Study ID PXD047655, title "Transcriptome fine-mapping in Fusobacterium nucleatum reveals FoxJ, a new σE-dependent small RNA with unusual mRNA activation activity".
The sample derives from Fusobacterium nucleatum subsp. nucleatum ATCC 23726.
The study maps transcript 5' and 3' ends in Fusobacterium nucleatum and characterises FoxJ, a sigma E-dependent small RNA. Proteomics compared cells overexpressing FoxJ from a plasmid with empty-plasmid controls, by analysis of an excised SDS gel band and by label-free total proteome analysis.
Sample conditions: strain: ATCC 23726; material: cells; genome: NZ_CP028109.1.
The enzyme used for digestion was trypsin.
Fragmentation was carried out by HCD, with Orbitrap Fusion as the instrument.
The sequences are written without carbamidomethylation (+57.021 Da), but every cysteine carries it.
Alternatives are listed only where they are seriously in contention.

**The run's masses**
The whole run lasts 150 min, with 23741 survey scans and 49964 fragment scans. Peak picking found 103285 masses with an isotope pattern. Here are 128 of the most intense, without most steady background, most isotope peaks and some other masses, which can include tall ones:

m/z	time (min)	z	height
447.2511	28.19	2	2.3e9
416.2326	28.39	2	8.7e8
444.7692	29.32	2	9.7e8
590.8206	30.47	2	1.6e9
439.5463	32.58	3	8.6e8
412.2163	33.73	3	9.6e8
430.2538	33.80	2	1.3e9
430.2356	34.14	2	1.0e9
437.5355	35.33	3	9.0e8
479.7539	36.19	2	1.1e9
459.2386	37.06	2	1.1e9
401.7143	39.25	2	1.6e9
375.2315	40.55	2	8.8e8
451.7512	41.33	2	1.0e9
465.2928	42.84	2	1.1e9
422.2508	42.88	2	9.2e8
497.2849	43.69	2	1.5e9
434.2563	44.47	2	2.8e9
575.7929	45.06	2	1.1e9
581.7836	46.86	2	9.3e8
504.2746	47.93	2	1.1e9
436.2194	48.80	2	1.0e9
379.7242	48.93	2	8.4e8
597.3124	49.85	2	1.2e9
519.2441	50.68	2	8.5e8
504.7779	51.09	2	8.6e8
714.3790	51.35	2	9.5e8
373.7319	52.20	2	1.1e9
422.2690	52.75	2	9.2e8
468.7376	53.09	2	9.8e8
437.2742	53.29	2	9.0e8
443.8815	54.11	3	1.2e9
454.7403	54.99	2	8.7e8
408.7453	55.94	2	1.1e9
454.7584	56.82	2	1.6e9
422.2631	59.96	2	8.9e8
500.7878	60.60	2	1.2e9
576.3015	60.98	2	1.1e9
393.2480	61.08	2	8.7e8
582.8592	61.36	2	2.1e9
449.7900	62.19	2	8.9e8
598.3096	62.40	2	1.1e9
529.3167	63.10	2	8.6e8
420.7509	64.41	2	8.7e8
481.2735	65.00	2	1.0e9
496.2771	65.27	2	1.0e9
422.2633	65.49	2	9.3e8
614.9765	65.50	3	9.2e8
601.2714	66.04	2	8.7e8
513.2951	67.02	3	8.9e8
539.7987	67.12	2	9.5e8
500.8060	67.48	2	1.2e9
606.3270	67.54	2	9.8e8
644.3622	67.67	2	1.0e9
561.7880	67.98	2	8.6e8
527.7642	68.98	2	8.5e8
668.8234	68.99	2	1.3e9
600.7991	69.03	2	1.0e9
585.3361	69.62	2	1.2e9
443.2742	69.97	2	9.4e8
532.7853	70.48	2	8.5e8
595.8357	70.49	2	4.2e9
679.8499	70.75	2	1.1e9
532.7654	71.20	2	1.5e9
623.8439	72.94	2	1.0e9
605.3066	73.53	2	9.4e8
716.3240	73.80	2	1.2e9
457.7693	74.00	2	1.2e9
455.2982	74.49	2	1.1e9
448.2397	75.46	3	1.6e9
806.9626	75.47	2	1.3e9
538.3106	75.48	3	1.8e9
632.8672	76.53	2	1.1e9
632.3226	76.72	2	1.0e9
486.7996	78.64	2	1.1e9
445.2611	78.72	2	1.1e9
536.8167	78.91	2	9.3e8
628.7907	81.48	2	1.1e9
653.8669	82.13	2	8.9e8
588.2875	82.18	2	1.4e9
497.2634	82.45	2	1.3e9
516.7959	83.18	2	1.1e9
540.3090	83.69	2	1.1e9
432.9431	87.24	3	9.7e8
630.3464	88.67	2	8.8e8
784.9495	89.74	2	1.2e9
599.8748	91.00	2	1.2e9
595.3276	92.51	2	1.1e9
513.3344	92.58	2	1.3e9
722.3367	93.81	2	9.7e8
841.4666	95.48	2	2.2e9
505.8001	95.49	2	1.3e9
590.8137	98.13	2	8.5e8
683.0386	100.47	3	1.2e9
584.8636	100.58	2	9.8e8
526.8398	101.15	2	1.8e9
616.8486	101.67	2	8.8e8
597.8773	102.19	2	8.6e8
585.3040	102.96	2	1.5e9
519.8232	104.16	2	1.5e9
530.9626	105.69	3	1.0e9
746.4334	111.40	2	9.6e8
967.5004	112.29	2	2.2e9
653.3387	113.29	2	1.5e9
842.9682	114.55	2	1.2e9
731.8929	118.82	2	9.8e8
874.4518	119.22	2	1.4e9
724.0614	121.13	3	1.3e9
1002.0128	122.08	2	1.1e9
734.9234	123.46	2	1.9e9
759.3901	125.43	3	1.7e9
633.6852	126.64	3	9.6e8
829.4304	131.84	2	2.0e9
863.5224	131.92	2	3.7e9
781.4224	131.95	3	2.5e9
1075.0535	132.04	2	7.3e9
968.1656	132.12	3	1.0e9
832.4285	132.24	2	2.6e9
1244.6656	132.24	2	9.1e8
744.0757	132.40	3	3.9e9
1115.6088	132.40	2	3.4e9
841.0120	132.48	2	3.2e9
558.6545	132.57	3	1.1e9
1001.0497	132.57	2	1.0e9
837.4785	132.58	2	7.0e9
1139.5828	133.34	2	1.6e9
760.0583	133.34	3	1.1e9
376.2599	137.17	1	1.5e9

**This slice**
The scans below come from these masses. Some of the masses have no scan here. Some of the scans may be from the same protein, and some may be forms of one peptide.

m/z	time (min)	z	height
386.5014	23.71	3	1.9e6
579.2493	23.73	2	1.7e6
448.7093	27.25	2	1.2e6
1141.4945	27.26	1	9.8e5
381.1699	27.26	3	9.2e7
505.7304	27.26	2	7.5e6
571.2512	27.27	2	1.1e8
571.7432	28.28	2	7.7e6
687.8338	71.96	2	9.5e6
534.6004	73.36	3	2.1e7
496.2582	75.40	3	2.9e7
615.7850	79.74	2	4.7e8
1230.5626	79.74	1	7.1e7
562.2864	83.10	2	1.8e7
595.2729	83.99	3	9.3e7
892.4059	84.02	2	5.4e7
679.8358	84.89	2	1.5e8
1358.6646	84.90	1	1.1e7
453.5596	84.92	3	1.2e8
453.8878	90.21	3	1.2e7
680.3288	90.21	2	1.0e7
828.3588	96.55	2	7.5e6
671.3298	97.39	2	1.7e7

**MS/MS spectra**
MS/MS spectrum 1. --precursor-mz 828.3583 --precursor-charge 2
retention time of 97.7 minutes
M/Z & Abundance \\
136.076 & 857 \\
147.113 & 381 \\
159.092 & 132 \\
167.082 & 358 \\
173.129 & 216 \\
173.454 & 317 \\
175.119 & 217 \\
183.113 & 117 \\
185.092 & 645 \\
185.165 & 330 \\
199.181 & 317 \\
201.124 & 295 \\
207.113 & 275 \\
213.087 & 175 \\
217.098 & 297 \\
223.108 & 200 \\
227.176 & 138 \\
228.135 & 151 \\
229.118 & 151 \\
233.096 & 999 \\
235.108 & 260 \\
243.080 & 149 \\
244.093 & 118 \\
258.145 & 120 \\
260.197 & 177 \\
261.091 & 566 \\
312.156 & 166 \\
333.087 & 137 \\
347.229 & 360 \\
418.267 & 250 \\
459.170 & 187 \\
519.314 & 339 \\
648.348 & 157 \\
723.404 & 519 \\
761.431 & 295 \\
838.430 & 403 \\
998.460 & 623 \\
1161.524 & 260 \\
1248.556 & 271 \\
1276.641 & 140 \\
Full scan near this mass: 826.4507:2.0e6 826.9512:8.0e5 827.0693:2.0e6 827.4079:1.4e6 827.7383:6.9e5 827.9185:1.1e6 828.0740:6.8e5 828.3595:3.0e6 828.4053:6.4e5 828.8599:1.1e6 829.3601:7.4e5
Candidate: EMFSYCDGFTASLK
Assignment confidence: 99%
What each peak is: 147.113 [y1]; 260.197 [y2]; 347.229 [y3]; 418.267 [y4]; 519.314 [y5]; 723.404 [y7]; 838.430 [y8]; 998.460 [y9]; 1161.524 [y10]; 1248.556 [y11]; 261.091 [b2]; 243.080 [b2-H2O]; 233.096 [a2]; 173.129 [int. SL-CO]; 183.113 [int. SL-H2O]; 201.124 [int. SL]; 207.113 [int. FS-CO]; 217.098 [int. FS-H2O]; 235.108 [int. FS]; 333.087 [int. CDG]; 136.076 [immonium Y]

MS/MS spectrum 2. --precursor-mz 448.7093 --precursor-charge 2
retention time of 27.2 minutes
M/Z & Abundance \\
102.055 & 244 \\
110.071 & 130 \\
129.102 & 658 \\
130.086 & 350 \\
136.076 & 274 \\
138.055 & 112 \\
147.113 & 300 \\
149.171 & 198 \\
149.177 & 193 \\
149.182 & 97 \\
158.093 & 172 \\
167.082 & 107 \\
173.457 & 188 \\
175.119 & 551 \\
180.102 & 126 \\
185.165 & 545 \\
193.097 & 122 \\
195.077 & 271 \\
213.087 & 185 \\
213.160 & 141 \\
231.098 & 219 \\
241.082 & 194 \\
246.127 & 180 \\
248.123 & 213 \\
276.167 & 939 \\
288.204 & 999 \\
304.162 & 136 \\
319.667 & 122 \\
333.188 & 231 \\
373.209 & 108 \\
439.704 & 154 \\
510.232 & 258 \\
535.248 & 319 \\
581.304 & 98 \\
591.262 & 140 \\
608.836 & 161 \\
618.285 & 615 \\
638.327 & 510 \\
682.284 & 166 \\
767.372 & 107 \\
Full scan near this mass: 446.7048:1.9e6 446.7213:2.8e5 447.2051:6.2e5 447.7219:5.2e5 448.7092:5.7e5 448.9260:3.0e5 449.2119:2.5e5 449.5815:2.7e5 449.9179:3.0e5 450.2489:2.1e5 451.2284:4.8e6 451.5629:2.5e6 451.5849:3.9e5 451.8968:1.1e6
Candidate: EEGYRDK
Assignment confidence: 98%
What each peak is: 147.113 [y1]; 581.304 [y4]; 638.327 [y5]; 319.667 [y5²⁺]; 767.372 [y6]; 129.102 [y1-H2O]; 130.086 [y1-NH3]; 241.082 [b2-H2O]; 102.055 [a1]; 231.098 [a2]; 439.704 [prec-H2O²⁺]; 136.076 [immonium Y]

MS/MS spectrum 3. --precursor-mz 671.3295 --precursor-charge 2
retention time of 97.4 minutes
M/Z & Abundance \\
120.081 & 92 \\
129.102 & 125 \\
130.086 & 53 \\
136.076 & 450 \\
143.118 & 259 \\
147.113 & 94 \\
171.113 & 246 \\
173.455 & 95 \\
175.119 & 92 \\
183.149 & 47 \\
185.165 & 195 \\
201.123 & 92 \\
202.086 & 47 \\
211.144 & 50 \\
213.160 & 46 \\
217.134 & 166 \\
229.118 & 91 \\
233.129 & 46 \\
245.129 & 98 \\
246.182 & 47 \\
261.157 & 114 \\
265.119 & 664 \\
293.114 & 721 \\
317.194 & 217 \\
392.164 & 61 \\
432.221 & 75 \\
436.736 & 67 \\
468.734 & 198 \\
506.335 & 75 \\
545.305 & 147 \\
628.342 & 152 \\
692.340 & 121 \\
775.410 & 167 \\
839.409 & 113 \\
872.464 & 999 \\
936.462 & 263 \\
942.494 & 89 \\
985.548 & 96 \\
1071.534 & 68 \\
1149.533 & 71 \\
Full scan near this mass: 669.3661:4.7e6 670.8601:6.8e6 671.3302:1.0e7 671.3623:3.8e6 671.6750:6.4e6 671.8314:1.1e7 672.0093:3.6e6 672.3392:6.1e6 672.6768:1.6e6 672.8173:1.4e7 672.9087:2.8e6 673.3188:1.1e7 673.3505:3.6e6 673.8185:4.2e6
Candidate: YEIPFM(+15.99)LDAAR
Assignment confidence: 99%
What each peak is: 175.119 [y1]; 317.194 [y3]; 432.221 [y4]; 545.305 [y5]; 692.340 [y6]; 839.409 [y7]; 936.462 [y8]; 468.734 [y8²⁺]; 293.114 [b2]; 628.342 [y6-CH4SO]; 775.410 [y7-CH4SO]; 872.464 [y8-CH4SO]; 436.736 [y8-CH4SO²⁺]; 985.548 [y9-CH4SO]; 1149.533 [b10-H2O]; 265.119 [a2]; 183.149 [int. IP-CO]; 201.123 [int. LD-CO]; 211.144 [int. IP]; 217.134 [int. PF-CO]; 229.118 [int. LD]; 245.129 [int. PF]; 392.164 [int. PFM(+15.99)]; 120.081 [immonium F]; 136.076 [immonium Y]

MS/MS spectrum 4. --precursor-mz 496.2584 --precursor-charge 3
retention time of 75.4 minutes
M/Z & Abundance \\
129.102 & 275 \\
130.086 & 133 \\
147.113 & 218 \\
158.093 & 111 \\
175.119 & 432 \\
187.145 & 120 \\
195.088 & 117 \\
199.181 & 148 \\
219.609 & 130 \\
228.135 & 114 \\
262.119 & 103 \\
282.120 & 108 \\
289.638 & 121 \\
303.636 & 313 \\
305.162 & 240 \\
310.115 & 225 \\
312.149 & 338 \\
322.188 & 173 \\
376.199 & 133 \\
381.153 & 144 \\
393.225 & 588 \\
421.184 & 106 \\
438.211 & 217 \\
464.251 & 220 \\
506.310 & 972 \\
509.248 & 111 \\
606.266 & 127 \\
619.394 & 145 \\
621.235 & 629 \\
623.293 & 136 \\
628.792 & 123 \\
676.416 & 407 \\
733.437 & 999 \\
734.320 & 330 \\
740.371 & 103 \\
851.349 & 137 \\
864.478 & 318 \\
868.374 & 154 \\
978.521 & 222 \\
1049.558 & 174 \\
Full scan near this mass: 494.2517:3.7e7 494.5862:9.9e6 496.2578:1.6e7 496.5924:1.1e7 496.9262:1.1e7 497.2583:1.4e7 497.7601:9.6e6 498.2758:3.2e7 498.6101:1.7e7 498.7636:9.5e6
Candidate: KDGHANMGGILAFR
Assignment confidence: 99%
What each peak is: 175.119 [y1]; 322.188 [y2]; 393.225 [y3]; 506.310 [y4]; 619.394 [y5]; 676.416 [y6]; 733.437 [y7]; 864.478 [y8]; 978.521 [y9]; 1049.558 [y10]; 438.211 [b4]; 219.609 [b4²⁺]; 509.248 [b5]; 623.293 [b6]; 312.149 [b6²⁺]; 868.374 [b9]; 158.093 [y1-NH3]; 305.162 [y2-NH3]; 376.199 [y3-NH3]; 421.184 [b4-NH3]; 606.266 [b6-NH3]; 303.636 [b6-NH3²⁺]; 851.349 [b9-NH3]; 195.088 [int. GH]; 228.135 [int. GGI]; 310.115 [int. DGH]; 381.153 [int. DGHA]

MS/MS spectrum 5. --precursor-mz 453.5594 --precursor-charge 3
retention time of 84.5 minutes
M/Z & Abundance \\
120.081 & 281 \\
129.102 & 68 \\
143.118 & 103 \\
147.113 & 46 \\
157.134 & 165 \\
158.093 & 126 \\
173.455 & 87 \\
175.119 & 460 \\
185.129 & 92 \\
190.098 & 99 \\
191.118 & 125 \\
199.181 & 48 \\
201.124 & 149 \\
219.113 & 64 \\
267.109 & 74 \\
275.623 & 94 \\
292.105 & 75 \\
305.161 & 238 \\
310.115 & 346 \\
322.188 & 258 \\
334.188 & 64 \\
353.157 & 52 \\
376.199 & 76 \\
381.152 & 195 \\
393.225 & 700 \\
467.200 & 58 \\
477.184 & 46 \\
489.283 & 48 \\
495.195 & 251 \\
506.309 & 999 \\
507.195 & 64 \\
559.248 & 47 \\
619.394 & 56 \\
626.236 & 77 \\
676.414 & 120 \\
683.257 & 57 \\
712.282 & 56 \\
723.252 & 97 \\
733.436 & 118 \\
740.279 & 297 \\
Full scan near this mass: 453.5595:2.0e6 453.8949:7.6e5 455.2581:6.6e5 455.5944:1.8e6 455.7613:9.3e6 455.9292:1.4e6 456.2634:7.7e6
Compared with scan 4, the neutral mass is about 128.10 Da lighter. Recurring here: scan 4's y1, y2, y3, y4, y5, y6 and y7. Shifted by that mass: that scan's b4 to 310.115 (b3 here), b5 to 381.152 (b4 here), b6 to 495.195 (b5 here), b9 to 740.279 (b8 here).
Candidate: DGHANMGGILAFR
Assignment confidence: 99%
What each peak is: 175.119 [y1]; 322.188 [y2]; 393.225 [y3]; 506.309 [y4]; 619.394 [y5]; 676.414 [y6]; 733.436 [y7]; 310.115 [b3]; 381.152 [b4]; 495.195 [b5]; 626.236 [b6]; 683.257 [b7]; 740.279 [b8]; 158.093 [y1-NH3]; 305.161 [y2-NH3]; 376.199 [y3-NH3]; 489.283 [y4-NH3]; 292.105 [b3-H2O]; 477.184 [b5-H2O]; 723.252 [b8-NH3]; 353.157 [a4]; 467.200 [a5]; 712.282 [a8]; 157.134 [int. LA-CO]; 185.129 [int. LA]; 191.118 [int. AF-CO]; 219.113 [int. AF]; 120.081 [immonium F]

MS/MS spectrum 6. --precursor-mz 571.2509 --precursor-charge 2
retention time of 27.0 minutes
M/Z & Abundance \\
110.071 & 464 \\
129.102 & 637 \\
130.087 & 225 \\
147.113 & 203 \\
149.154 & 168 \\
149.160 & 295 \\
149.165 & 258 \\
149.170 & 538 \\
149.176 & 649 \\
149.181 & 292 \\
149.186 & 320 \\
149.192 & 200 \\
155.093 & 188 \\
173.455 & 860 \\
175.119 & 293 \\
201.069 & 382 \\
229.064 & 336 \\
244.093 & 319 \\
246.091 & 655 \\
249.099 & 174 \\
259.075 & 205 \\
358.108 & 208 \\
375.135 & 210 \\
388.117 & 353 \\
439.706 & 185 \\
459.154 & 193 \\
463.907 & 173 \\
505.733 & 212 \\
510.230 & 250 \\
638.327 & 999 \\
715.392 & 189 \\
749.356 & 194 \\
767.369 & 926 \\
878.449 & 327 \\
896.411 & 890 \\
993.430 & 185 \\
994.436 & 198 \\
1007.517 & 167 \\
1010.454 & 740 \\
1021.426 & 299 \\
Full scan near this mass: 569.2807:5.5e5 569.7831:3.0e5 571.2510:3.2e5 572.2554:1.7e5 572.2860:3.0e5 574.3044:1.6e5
Relative to scan 2, this peptide measures about 245.08 Da heavier. The two peak together, so the shorter may have broken off the longer in the ion source. Shared peaks include scan 2's y1, y5 and y6.
Candidate: MNEEGYRDK
Assignment confidence: 99%
What each peak is: 147.113 [y1]; 638.327 [y5]; 767.369 [y6]; 896.411 [y7]; 1010.454 [y8]; 505.733 [y8²⁺]; 246.091 [b2]; 375.135 [b3]; 129.102 [y1-H2O]; 130.087 [y1-NH3]; 749.356 [y6-H2O]; 439.706 [y7-H2O²⁺]; 993.430 [y8-NH3]; 229.064 [b2-NH3]; 358.108 [b3-NH3]; 244.093 [int. NE]; 994.436 [y8-NH3 13C]

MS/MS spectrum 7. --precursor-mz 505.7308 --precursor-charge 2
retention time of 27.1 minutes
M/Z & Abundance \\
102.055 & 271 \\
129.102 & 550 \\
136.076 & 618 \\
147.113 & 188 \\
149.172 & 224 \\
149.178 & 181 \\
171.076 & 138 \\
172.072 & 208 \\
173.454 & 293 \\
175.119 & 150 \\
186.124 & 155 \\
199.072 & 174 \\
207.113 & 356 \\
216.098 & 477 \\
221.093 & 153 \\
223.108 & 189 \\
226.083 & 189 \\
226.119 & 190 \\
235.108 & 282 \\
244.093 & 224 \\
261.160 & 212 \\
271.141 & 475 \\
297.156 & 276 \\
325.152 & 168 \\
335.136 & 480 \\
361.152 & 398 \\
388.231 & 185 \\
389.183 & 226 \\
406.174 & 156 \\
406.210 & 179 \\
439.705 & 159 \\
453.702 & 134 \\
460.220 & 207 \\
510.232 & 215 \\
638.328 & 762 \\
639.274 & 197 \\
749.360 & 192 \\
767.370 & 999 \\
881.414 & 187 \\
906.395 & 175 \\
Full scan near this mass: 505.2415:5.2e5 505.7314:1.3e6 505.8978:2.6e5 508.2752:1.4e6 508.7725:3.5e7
Compared with scan 2, this peptide measures about 114.04 Da heavier. The two peak together, so the shorter may have broken off the longer in the ion source. The peaks in common include that scan's y1, y5 and y6.
Candidate: NEEGYRDK
Assignment confidence: 50%
Alternatives: something unlisted (50%)
What each peak is: 147.113 [y1]; 638.328 [y5]; 767.370 [y6]; 244.093 [b2]; 129.102 [y1-H2O]; 749.360 [y6-H2O]; 439.705 [y7-H2O²⁺]; 226.083 [b2-H2O]; 216.098 [a2]; 102.055 [immonium E]; 136.076 [immonium Y]

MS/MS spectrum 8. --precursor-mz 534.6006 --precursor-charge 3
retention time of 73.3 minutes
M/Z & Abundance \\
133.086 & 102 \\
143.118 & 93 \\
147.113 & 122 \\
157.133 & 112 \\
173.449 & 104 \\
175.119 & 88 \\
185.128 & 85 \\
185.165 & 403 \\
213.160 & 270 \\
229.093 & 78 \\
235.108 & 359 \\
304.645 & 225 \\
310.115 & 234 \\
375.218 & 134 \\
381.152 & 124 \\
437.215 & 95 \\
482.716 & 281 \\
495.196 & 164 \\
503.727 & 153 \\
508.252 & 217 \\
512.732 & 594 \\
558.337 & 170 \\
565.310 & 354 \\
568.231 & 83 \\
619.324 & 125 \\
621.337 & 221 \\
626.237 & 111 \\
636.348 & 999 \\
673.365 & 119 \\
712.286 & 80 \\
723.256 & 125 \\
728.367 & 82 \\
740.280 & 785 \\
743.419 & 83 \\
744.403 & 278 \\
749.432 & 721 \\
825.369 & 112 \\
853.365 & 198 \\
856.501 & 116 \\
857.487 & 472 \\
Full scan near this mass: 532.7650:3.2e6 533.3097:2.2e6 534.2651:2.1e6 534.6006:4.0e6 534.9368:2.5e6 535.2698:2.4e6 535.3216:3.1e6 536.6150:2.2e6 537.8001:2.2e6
Relative to scan 5, the neutral mass is about 243.12 Da heavier. Shared peaks include scan 5's b3, b4, b5, b6 and b8. Shifted by that mass: scan 5's y2 to 565.310 (y4 here), y3 to 636.348 (y5 here), y4 to 749.432 (y6 here).
Candidate: DGHANMGGILAFRDK
Assignment confidence: 99%
What each peak is: 147.113 [y1]; 565.310 [y4]; 636.348 [y5]; 749.432 [y6]; 375.218 [y6²⁺]; 310.115 [b3]; 381.152 [b4]; 495.196 [b5]; 626.237 [b6]; 740.280 [b8]; 853.365 [b9]; 619.324 [y5-NH3]; 723.256 [b8-NH3]; 712.286 [a8]; 825.369 [a9]; 157.133 [int. LA-CO]; 185.128 [int. LA]

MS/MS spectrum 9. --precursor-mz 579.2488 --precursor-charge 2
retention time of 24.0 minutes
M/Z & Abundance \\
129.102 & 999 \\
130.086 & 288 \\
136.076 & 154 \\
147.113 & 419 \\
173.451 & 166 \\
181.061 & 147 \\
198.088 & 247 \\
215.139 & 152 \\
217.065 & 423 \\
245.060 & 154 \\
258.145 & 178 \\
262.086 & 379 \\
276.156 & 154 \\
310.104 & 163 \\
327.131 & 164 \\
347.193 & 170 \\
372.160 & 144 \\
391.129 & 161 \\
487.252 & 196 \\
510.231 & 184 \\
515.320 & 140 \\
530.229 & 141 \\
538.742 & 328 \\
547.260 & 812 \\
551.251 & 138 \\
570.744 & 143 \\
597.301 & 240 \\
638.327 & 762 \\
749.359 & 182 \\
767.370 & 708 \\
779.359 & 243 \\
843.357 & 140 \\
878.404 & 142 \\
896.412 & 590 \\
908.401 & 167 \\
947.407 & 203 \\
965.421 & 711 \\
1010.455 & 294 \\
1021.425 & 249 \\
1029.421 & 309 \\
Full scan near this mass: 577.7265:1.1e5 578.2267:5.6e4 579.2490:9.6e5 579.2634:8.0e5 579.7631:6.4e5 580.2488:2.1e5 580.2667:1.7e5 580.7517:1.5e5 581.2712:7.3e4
Against scan 6, this peptide measures about 16.00 Da heavier. Recurring here: that scan's y1, y5, y6, y7 and y8. Shifted by that mass: scan 6's b2 to 262.086, b3 to 391.129.
Candidate: M(+15.99)NEEGYRDK
Assignment confidence: 99%
What each peak is: 147.113 [y1]; 638.327 [y5]; 767.370 [y6]; 896.412 [y7]; 1010.455 [y8]; 262.086 [b2]; 391.129 [b3]; 129.102 [y1-H2O]; 130.086 [y1-NH3]; 749.359 [y6-H2O]; 878.404 [y7-H2O]; 198.088 [b2-CH4SO]; 245.060 [b2-NH3]; 327.131 [b3-CH4SO]; 136.076 [immonium Y]
Probable co-eluting peptide: KGEYEGM(+15.99)AEK (2+, m/z 579.26): 276.156 [y2]; 347.193 [y3]; 551.251 [y5]; 843.357 [y7]; 1029.421 [y9]

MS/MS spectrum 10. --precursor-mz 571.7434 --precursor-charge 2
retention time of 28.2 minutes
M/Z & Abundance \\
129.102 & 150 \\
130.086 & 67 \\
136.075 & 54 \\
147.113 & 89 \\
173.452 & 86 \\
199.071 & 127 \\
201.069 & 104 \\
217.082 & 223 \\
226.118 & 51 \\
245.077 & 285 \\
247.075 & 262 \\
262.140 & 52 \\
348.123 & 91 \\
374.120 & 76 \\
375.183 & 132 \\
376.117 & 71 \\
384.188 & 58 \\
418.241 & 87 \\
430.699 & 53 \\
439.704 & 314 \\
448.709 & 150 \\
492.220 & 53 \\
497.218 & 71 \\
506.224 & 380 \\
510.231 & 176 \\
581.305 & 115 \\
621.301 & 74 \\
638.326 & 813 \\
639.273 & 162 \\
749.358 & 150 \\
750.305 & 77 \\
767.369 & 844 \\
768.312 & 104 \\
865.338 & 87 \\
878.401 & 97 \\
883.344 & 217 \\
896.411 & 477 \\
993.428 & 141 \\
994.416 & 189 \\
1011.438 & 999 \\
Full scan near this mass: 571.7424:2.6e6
Relative to scan 6, the neutral mass is about 0.98 Da heavier. Shared peaks include scan 6's y1, y5, y6 and y7. Shifted by that mass, divided by the ion's charge: scan 6's b2 to 247.075, b3 to 376.117, y8 to 1011.438, y8²⁺ to 506.224.
Candidate: MN(+0.98)EEGYRDK
Assignment confidence: 99%
What each peak is: 147.113 [y1]; 262.140 [y2]; 418.241 [y3]; 581.305 [y4]; 638.326 [y5]; 767.369 [y6]; 384.188 [y6²⁺]; 896.411 [y7]; 448.709 [y7²⁺]; 1011.438 [y8]; 506.224 [y8²⁺]; 247.075 [b2]; 376.117 [b3]; 129.102 [y1-H2O]; 130.086 [y1-NH3]; 621.301 [y5-NH3]; 749.358 [y6-H2O]; 375.183 [y6-H2O²⁺]; 878.401 [y7-H2O]; 439.704 [y7-H2O²⁺]; 993.428 [y8-H2O]; 994.416 [y8-NH3]; 497.218 [y8-H2O²⁺]; 348.123 [a3]; 217.082 [int. N(+0.98)E-CO]; 245.077 [int. N(+0.98)E]; 374.120 [int. N(+0.98)EE]; 492.220 [int. GYRD]; 136.075 [immonium Y]

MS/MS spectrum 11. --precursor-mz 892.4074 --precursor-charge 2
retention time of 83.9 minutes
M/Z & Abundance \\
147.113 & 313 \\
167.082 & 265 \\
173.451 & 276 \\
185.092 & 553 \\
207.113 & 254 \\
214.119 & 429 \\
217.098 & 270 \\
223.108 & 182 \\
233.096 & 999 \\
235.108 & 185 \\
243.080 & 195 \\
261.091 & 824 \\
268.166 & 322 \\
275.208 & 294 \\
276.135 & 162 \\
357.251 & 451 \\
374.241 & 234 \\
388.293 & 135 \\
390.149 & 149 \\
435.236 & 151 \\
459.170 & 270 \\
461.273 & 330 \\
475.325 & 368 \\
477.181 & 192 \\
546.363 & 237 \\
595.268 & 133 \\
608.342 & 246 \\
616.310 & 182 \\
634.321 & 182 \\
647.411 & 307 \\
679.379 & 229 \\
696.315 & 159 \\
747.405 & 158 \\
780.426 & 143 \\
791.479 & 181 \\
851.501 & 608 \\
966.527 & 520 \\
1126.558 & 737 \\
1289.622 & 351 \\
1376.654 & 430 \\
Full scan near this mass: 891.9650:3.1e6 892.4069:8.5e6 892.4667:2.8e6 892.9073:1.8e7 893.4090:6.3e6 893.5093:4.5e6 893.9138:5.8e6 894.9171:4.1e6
Against scan 1, the neutral mass is about 128.10 Da heavier. Recurring here: scan 1's b2 and y1. Shifted by that mass: scan 1's y2 to 388.293 (y3 here), y3 to 475.325 (y4 here), y4 to 546.363 (y5 here), y5 to 647.411 (y6 here), y7 to 851.501 (y8 here).
Candidate: EMFSYCDGFTASLKK
Assignment confidence: 99%
What each peak is: 147.113 [y1]; 275.208 [y2]; 388.293 [y3]; 475.325 [y4]; 546.363 [y5]; 647.411 [y6]; 851.501 [y8]; 966.527 [y9]; 1126.558 [y10]; 1289.622 [y11]; 1376.654 [y12]; 261.091 [b2]; 243.080 [b2-H2O]; 390.149 [b3-H2O]; 477.181 [b4-H2O]; 233.096 [a2]; 207.113 [int. FS-CO]; 217.098 [int. FS-H2O]; 235.108 [int. FS]

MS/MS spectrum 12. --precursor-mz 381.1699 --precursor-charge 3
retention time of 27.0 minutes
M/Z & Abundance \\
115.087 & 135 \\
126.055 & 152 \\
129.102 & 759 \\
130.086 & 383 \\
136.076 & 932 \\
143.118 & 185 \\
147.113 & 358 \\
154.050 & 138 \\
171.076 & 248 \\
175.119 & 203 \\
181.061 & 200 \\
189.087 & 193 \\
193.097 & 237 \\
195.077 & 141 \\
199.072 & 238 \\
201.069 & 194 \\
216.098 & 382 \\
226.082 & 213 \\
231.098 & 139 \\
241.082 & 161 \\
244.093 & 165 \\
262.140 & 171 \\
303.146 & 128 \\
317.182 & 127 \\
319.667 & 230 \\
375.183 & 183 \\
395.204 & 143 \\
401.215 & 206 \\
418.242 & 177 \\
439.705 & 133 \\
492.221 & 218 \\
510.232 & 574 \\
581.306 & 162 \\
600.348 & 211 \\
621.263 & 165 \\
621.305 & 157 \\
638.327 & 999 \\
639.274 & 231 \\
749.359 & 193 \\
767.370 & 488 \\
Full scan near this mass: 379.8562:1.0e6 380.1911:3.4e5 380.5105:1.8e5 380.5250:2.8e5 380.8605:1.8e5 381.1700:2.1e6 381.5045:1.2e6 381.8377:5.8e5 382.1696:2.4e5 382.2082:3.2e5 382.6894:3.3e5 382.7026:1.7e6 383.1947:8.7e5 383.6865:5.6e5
The same neutral mass as scan 6, in a different charge state and at about the same time. The peaks in common include scan 6's y1, y5 and y6.
Candidate: MNEEGYRDK
Assignment confidence: 99%
What each peak is: 147.113 [y1]; 262.140 [y2]; 418.242 [y3]; 581.306 [y4]; 638.327 [y5]; 319.667 [y5²⁺]; 767.370 [y6]; 129.102 [y1-H2O]; 130.086 [y1-NH3]; 401.215 [y3-NH3]; 621.305 [y5-NH3]; 749.359 [y6-H2O]; 375.183 [y6-H2O²⁺]; 439.705 [y7-H2O²⁺]; 216.098 [int. NE-CO]; 226.082 [int. NE-H2O]; 244.093 [int. NE]; 492.221 [int. GYRD]; 136.076 [immonium Y]

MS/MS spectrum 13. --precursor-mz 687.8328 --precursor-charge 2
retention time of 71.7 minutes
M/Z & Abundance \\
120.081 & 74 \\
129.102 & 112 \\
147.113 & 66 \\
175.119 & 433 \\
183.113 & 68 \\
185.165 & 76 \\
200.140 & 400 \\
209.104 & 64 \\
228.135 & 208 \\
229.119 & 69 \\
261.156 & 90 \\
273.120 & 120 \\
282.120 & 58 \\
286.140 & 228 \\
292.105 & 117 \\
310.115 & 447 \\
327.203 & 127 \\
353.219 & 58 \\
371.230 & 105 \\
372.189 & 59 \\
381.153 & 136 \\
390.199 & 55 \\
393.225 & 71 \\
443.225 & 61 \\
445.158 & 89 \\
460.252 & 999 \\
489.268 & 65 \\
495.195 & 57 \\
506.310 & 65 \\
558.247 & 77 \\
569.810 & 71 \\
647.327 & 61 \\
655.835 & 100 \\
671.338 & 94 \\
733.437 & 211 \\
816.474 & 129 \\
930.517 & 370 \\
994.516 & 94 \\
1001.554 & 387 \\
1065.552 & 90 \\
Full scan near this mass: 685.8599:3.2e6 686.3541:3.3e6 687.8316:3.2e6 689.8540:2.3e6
Relative to scan 5, the neutral mass is about 15.99 Da heavier. Shared peaks include that scan's b3, b4, b5, y1, y3, y4 and y7.
Candidate: DGHANM(+15.99)GGILAFR
Assignment confidence: 99%
What each peak is: 175.119 [y1]; 393.225 [y3]; 506.310 [y4]; 733.437 [y7]; 994.516 [y9]; 1065.552 [y10]; 310.115 [b3]; 381.153 [b4]; 495.195 [b5]; 816.474 [y8-CH4SO]; 930.517 [y9-CH4SO]; 1001.554 [y10-CH4SO]; 292.105 [b3-H2O]; 282.120 [a3]; 655.835 [prec-CH4SO²⁺]; 228.135 [int. GGI]; 120.081 [immonium F]

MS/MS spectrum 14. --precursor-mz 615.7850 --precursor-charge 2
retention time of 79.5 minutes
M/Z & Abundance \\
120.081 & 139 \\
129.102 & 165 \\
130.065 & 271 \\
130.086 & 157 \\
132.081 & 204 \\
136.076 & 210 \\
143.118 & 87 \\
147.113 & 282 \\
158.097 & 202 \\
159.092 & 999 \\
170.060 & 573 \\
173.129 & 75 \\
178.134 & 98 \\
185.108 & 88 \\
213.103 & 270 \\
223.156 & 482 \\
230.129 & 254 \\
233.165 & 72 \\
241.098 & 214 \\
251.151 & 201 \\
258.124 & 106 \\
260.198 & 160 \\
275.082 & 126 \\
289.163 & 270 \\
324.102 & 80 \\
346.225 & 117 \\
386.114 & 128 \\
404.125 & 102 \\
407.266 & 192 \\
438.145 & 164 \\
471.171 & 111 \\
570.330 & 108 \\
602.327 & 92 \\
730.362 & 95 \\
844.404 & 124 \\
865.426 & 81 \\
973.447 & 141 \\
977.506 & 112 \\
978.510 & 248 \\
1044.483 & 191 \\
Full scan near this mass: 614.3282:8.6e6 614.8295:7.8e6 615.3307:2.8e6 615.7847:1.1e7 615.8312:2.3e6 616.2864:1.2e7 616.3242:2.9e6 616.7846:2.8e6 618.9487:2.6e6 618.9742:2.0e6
Candidate: WAENCYFIK
Assignment confidence: 99%
What each peak is: 147.113 [y1]; 260.198 [y2]; 407.266 [y3]; 570.330 [y4]; 730.362 [y5]; 844.404 [y6]; 973.447 [y7]; 1044.483 [y8]; 258.124 [b2]; 129.102 [y1-H2O]; 130.086 [y1-NH3]; 230.129 [a2]; 275.082 [int. NC]; 324.102 [int. CY]; 386.114 [int. ENC-H2O]; 404.125 [int. ENC]; 438.145 [int. NCY]; 471.171 [int. CYF]; 120.081 [immonium F]; 136.076 [immonium Y]; 159.092 [immonium W]

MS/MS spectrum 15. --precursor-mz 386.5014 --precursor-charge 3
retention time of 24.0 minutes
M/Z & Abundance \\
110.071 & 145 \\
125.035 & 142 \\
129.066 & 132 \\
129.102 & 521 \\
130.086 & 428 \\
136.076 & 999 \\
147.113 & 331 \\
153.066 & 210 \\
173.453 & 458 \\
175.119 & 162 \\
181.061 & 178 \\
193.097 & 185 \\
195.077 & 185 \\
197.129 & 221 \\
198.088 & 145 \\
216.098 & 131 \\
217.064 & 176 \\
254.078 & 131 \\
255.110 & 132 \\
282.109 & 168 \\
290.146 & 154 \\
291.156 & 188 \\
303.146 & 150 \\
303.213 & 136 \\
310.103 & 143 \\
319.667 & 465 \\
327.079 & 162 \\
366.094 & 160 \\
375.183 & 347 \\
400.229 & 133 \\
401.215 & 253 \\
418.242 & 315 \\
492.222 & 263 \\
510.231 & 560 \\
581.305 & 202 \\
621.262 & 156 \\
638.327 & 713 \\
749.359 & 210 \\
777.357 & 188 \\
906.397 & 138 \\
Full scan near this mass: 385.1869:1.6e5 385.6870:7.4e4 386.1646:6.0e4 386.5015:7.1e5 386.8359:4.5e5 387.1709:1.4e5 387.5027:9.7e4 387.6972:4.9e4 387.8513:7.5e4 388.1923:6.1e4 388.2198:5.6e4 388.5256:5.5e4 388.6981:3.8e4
Relative to scan 12, this peptide measures about 15.99 Da heavier. Shared peaks include scan 12's y1, y3, y4, y5 and y5²⁺.
Candidate: M(+15.99)NEEGYRDK
Assignment confidence: 99%
What each peak is: 147.113 [y1]; 418.242 [y3]; 581.305 [y4]; 291.156 [y4²⁺]; 638.327 [y5]; 319.667 [y5²⁺]; 129.102 [y1-H2O]; 130.086 [y1-NH3]; 400.229 [y3-H2O]; 401.215 [y3-NH3]; 749.359 [y6-H2O]; 375.183 [y6-H2O²⁺]; 198.088 [b2-CH4SO]; 492.222 [int. GYRD]; 136.076 [immonium Y]

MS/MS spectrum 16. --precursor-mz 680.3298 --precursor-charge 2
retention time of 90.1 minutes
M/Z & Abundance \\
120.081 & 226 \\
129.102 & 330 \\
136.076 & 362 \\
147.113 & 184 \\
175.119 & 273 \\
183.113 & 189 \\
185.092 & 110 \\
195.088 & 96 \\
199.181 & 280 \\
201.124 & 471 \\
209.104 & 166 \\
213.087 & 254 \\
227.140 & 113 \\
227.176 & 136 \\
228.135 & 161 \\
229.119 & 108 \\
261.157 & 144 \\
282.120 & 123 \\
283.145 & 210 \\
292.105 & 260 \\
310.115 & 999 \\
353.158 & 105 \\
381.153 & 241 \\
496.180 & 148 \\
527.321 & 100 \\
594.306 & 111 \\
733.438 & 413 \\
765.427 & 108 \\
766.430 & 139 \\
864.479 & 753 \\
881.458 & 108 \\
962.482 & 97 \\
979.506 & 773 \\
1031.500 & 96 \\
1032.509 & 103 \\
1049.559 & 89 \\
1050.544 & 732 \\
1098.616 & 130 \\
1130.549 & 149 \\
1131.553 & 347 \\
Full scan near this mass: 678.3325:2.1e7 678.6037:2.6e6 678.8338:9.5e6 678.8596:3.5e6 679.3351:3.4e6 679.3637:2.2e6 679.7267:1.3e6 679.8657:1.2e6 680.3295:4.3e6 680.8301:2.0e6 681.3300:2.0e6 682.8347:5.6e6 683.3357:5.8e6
Compared with scan 5, the neutral mass is about 0.99 Da heavier. The peaks in common include scan 5's b3, b4, y1 and y7. Shifted by that mass: that scan's b5 to 496.180.
Candidate: DGHAN(+0.98)MGGILAFR
Assignment confidence: 99%
What each peak is: 175.119 [y1]; 733.438 [y7]; 864.479 [y8]; 979.506 [y9]; 1050.544 [y10]; 594.306 [y11²⁺]; 310.115 [b3]; 381.153 [b4]; 496.180 [b5]; 962.482 [y9-NH3]; 292.105 [b3-H2O]; 282.120 [a3]; 353.158 [a4]; 195.088 [int. GH]; 199.181 [int. IL-CO]; 209.104 [int. HA]; 227.176 [int. IL]; 228.135 [int. GGI]; 120.081 [immonium F]

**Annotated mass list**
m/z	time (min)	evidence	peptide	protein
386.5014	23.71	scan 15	M(+15.99)NEEGYRDK	tnaA
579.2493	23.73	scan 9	M(+15.99)NEEGYRDK	tnaA
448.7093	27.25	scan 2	EEGYRDK	tnaA
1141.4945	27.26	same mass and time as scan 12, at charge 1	MNEEGYRDK	tnaA
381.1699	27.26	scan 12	MNEEGYRDK	tnaA
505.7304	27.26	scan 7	NEEGYRDK (uncertain)	tnaA, if the peptide is right
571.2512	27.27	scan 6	MNEEGYRDK	tnaA
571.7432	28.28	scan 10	MN(+0.98)EEGYRDK	tnaA
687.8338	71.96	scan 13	DGHANM(+15.99)GGILAFR	tnaA
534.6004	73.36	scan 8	DGHANMGGILAFRDK	tnaA
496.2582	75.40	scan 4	KDGHANMGGILAFR	tnaA
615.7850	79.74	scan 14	WAENCYFIK	tnaA
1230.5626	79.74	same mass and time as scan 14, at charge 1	WAENCYFIK	tnaA
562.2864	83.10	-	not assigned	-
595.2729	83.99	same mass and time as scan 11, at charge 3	EMFSYCDGFTASLKK	tnaA
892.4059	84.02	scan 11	EMFSYCDGFTASLKK	tnaA
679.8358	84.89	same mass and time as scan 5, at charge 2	DGHANMGGILAFR	tnaA
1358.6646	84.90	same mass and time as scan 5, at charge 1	DGHANMGGILAFR	tnaA
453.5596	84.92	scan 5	DGHANMGGILAFR	tnaA
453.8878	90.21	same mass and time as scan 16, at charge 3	DGHAN(+0.98)MGGILAFR	tnaA
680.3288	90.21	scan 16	DGHAN(+0.98)MGGILAFR	tnaA
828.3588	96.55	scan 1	EMFSYCDGFTASLK	tnaA
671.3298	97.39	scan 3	YEIPFM(+15.99)LDAAR	tnaA

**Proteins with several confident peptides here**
- Scans 1, 2, 3, 4, 5, 6, 8, 9, 10, 11, 12, 13, 14, 15 and 16: 9 peptides of Beta-eliminating lyase (tnaA, D5RF17). These scans cover residues 270-298 and 306-335 of its 545 residues. Scan 7 may belong here too.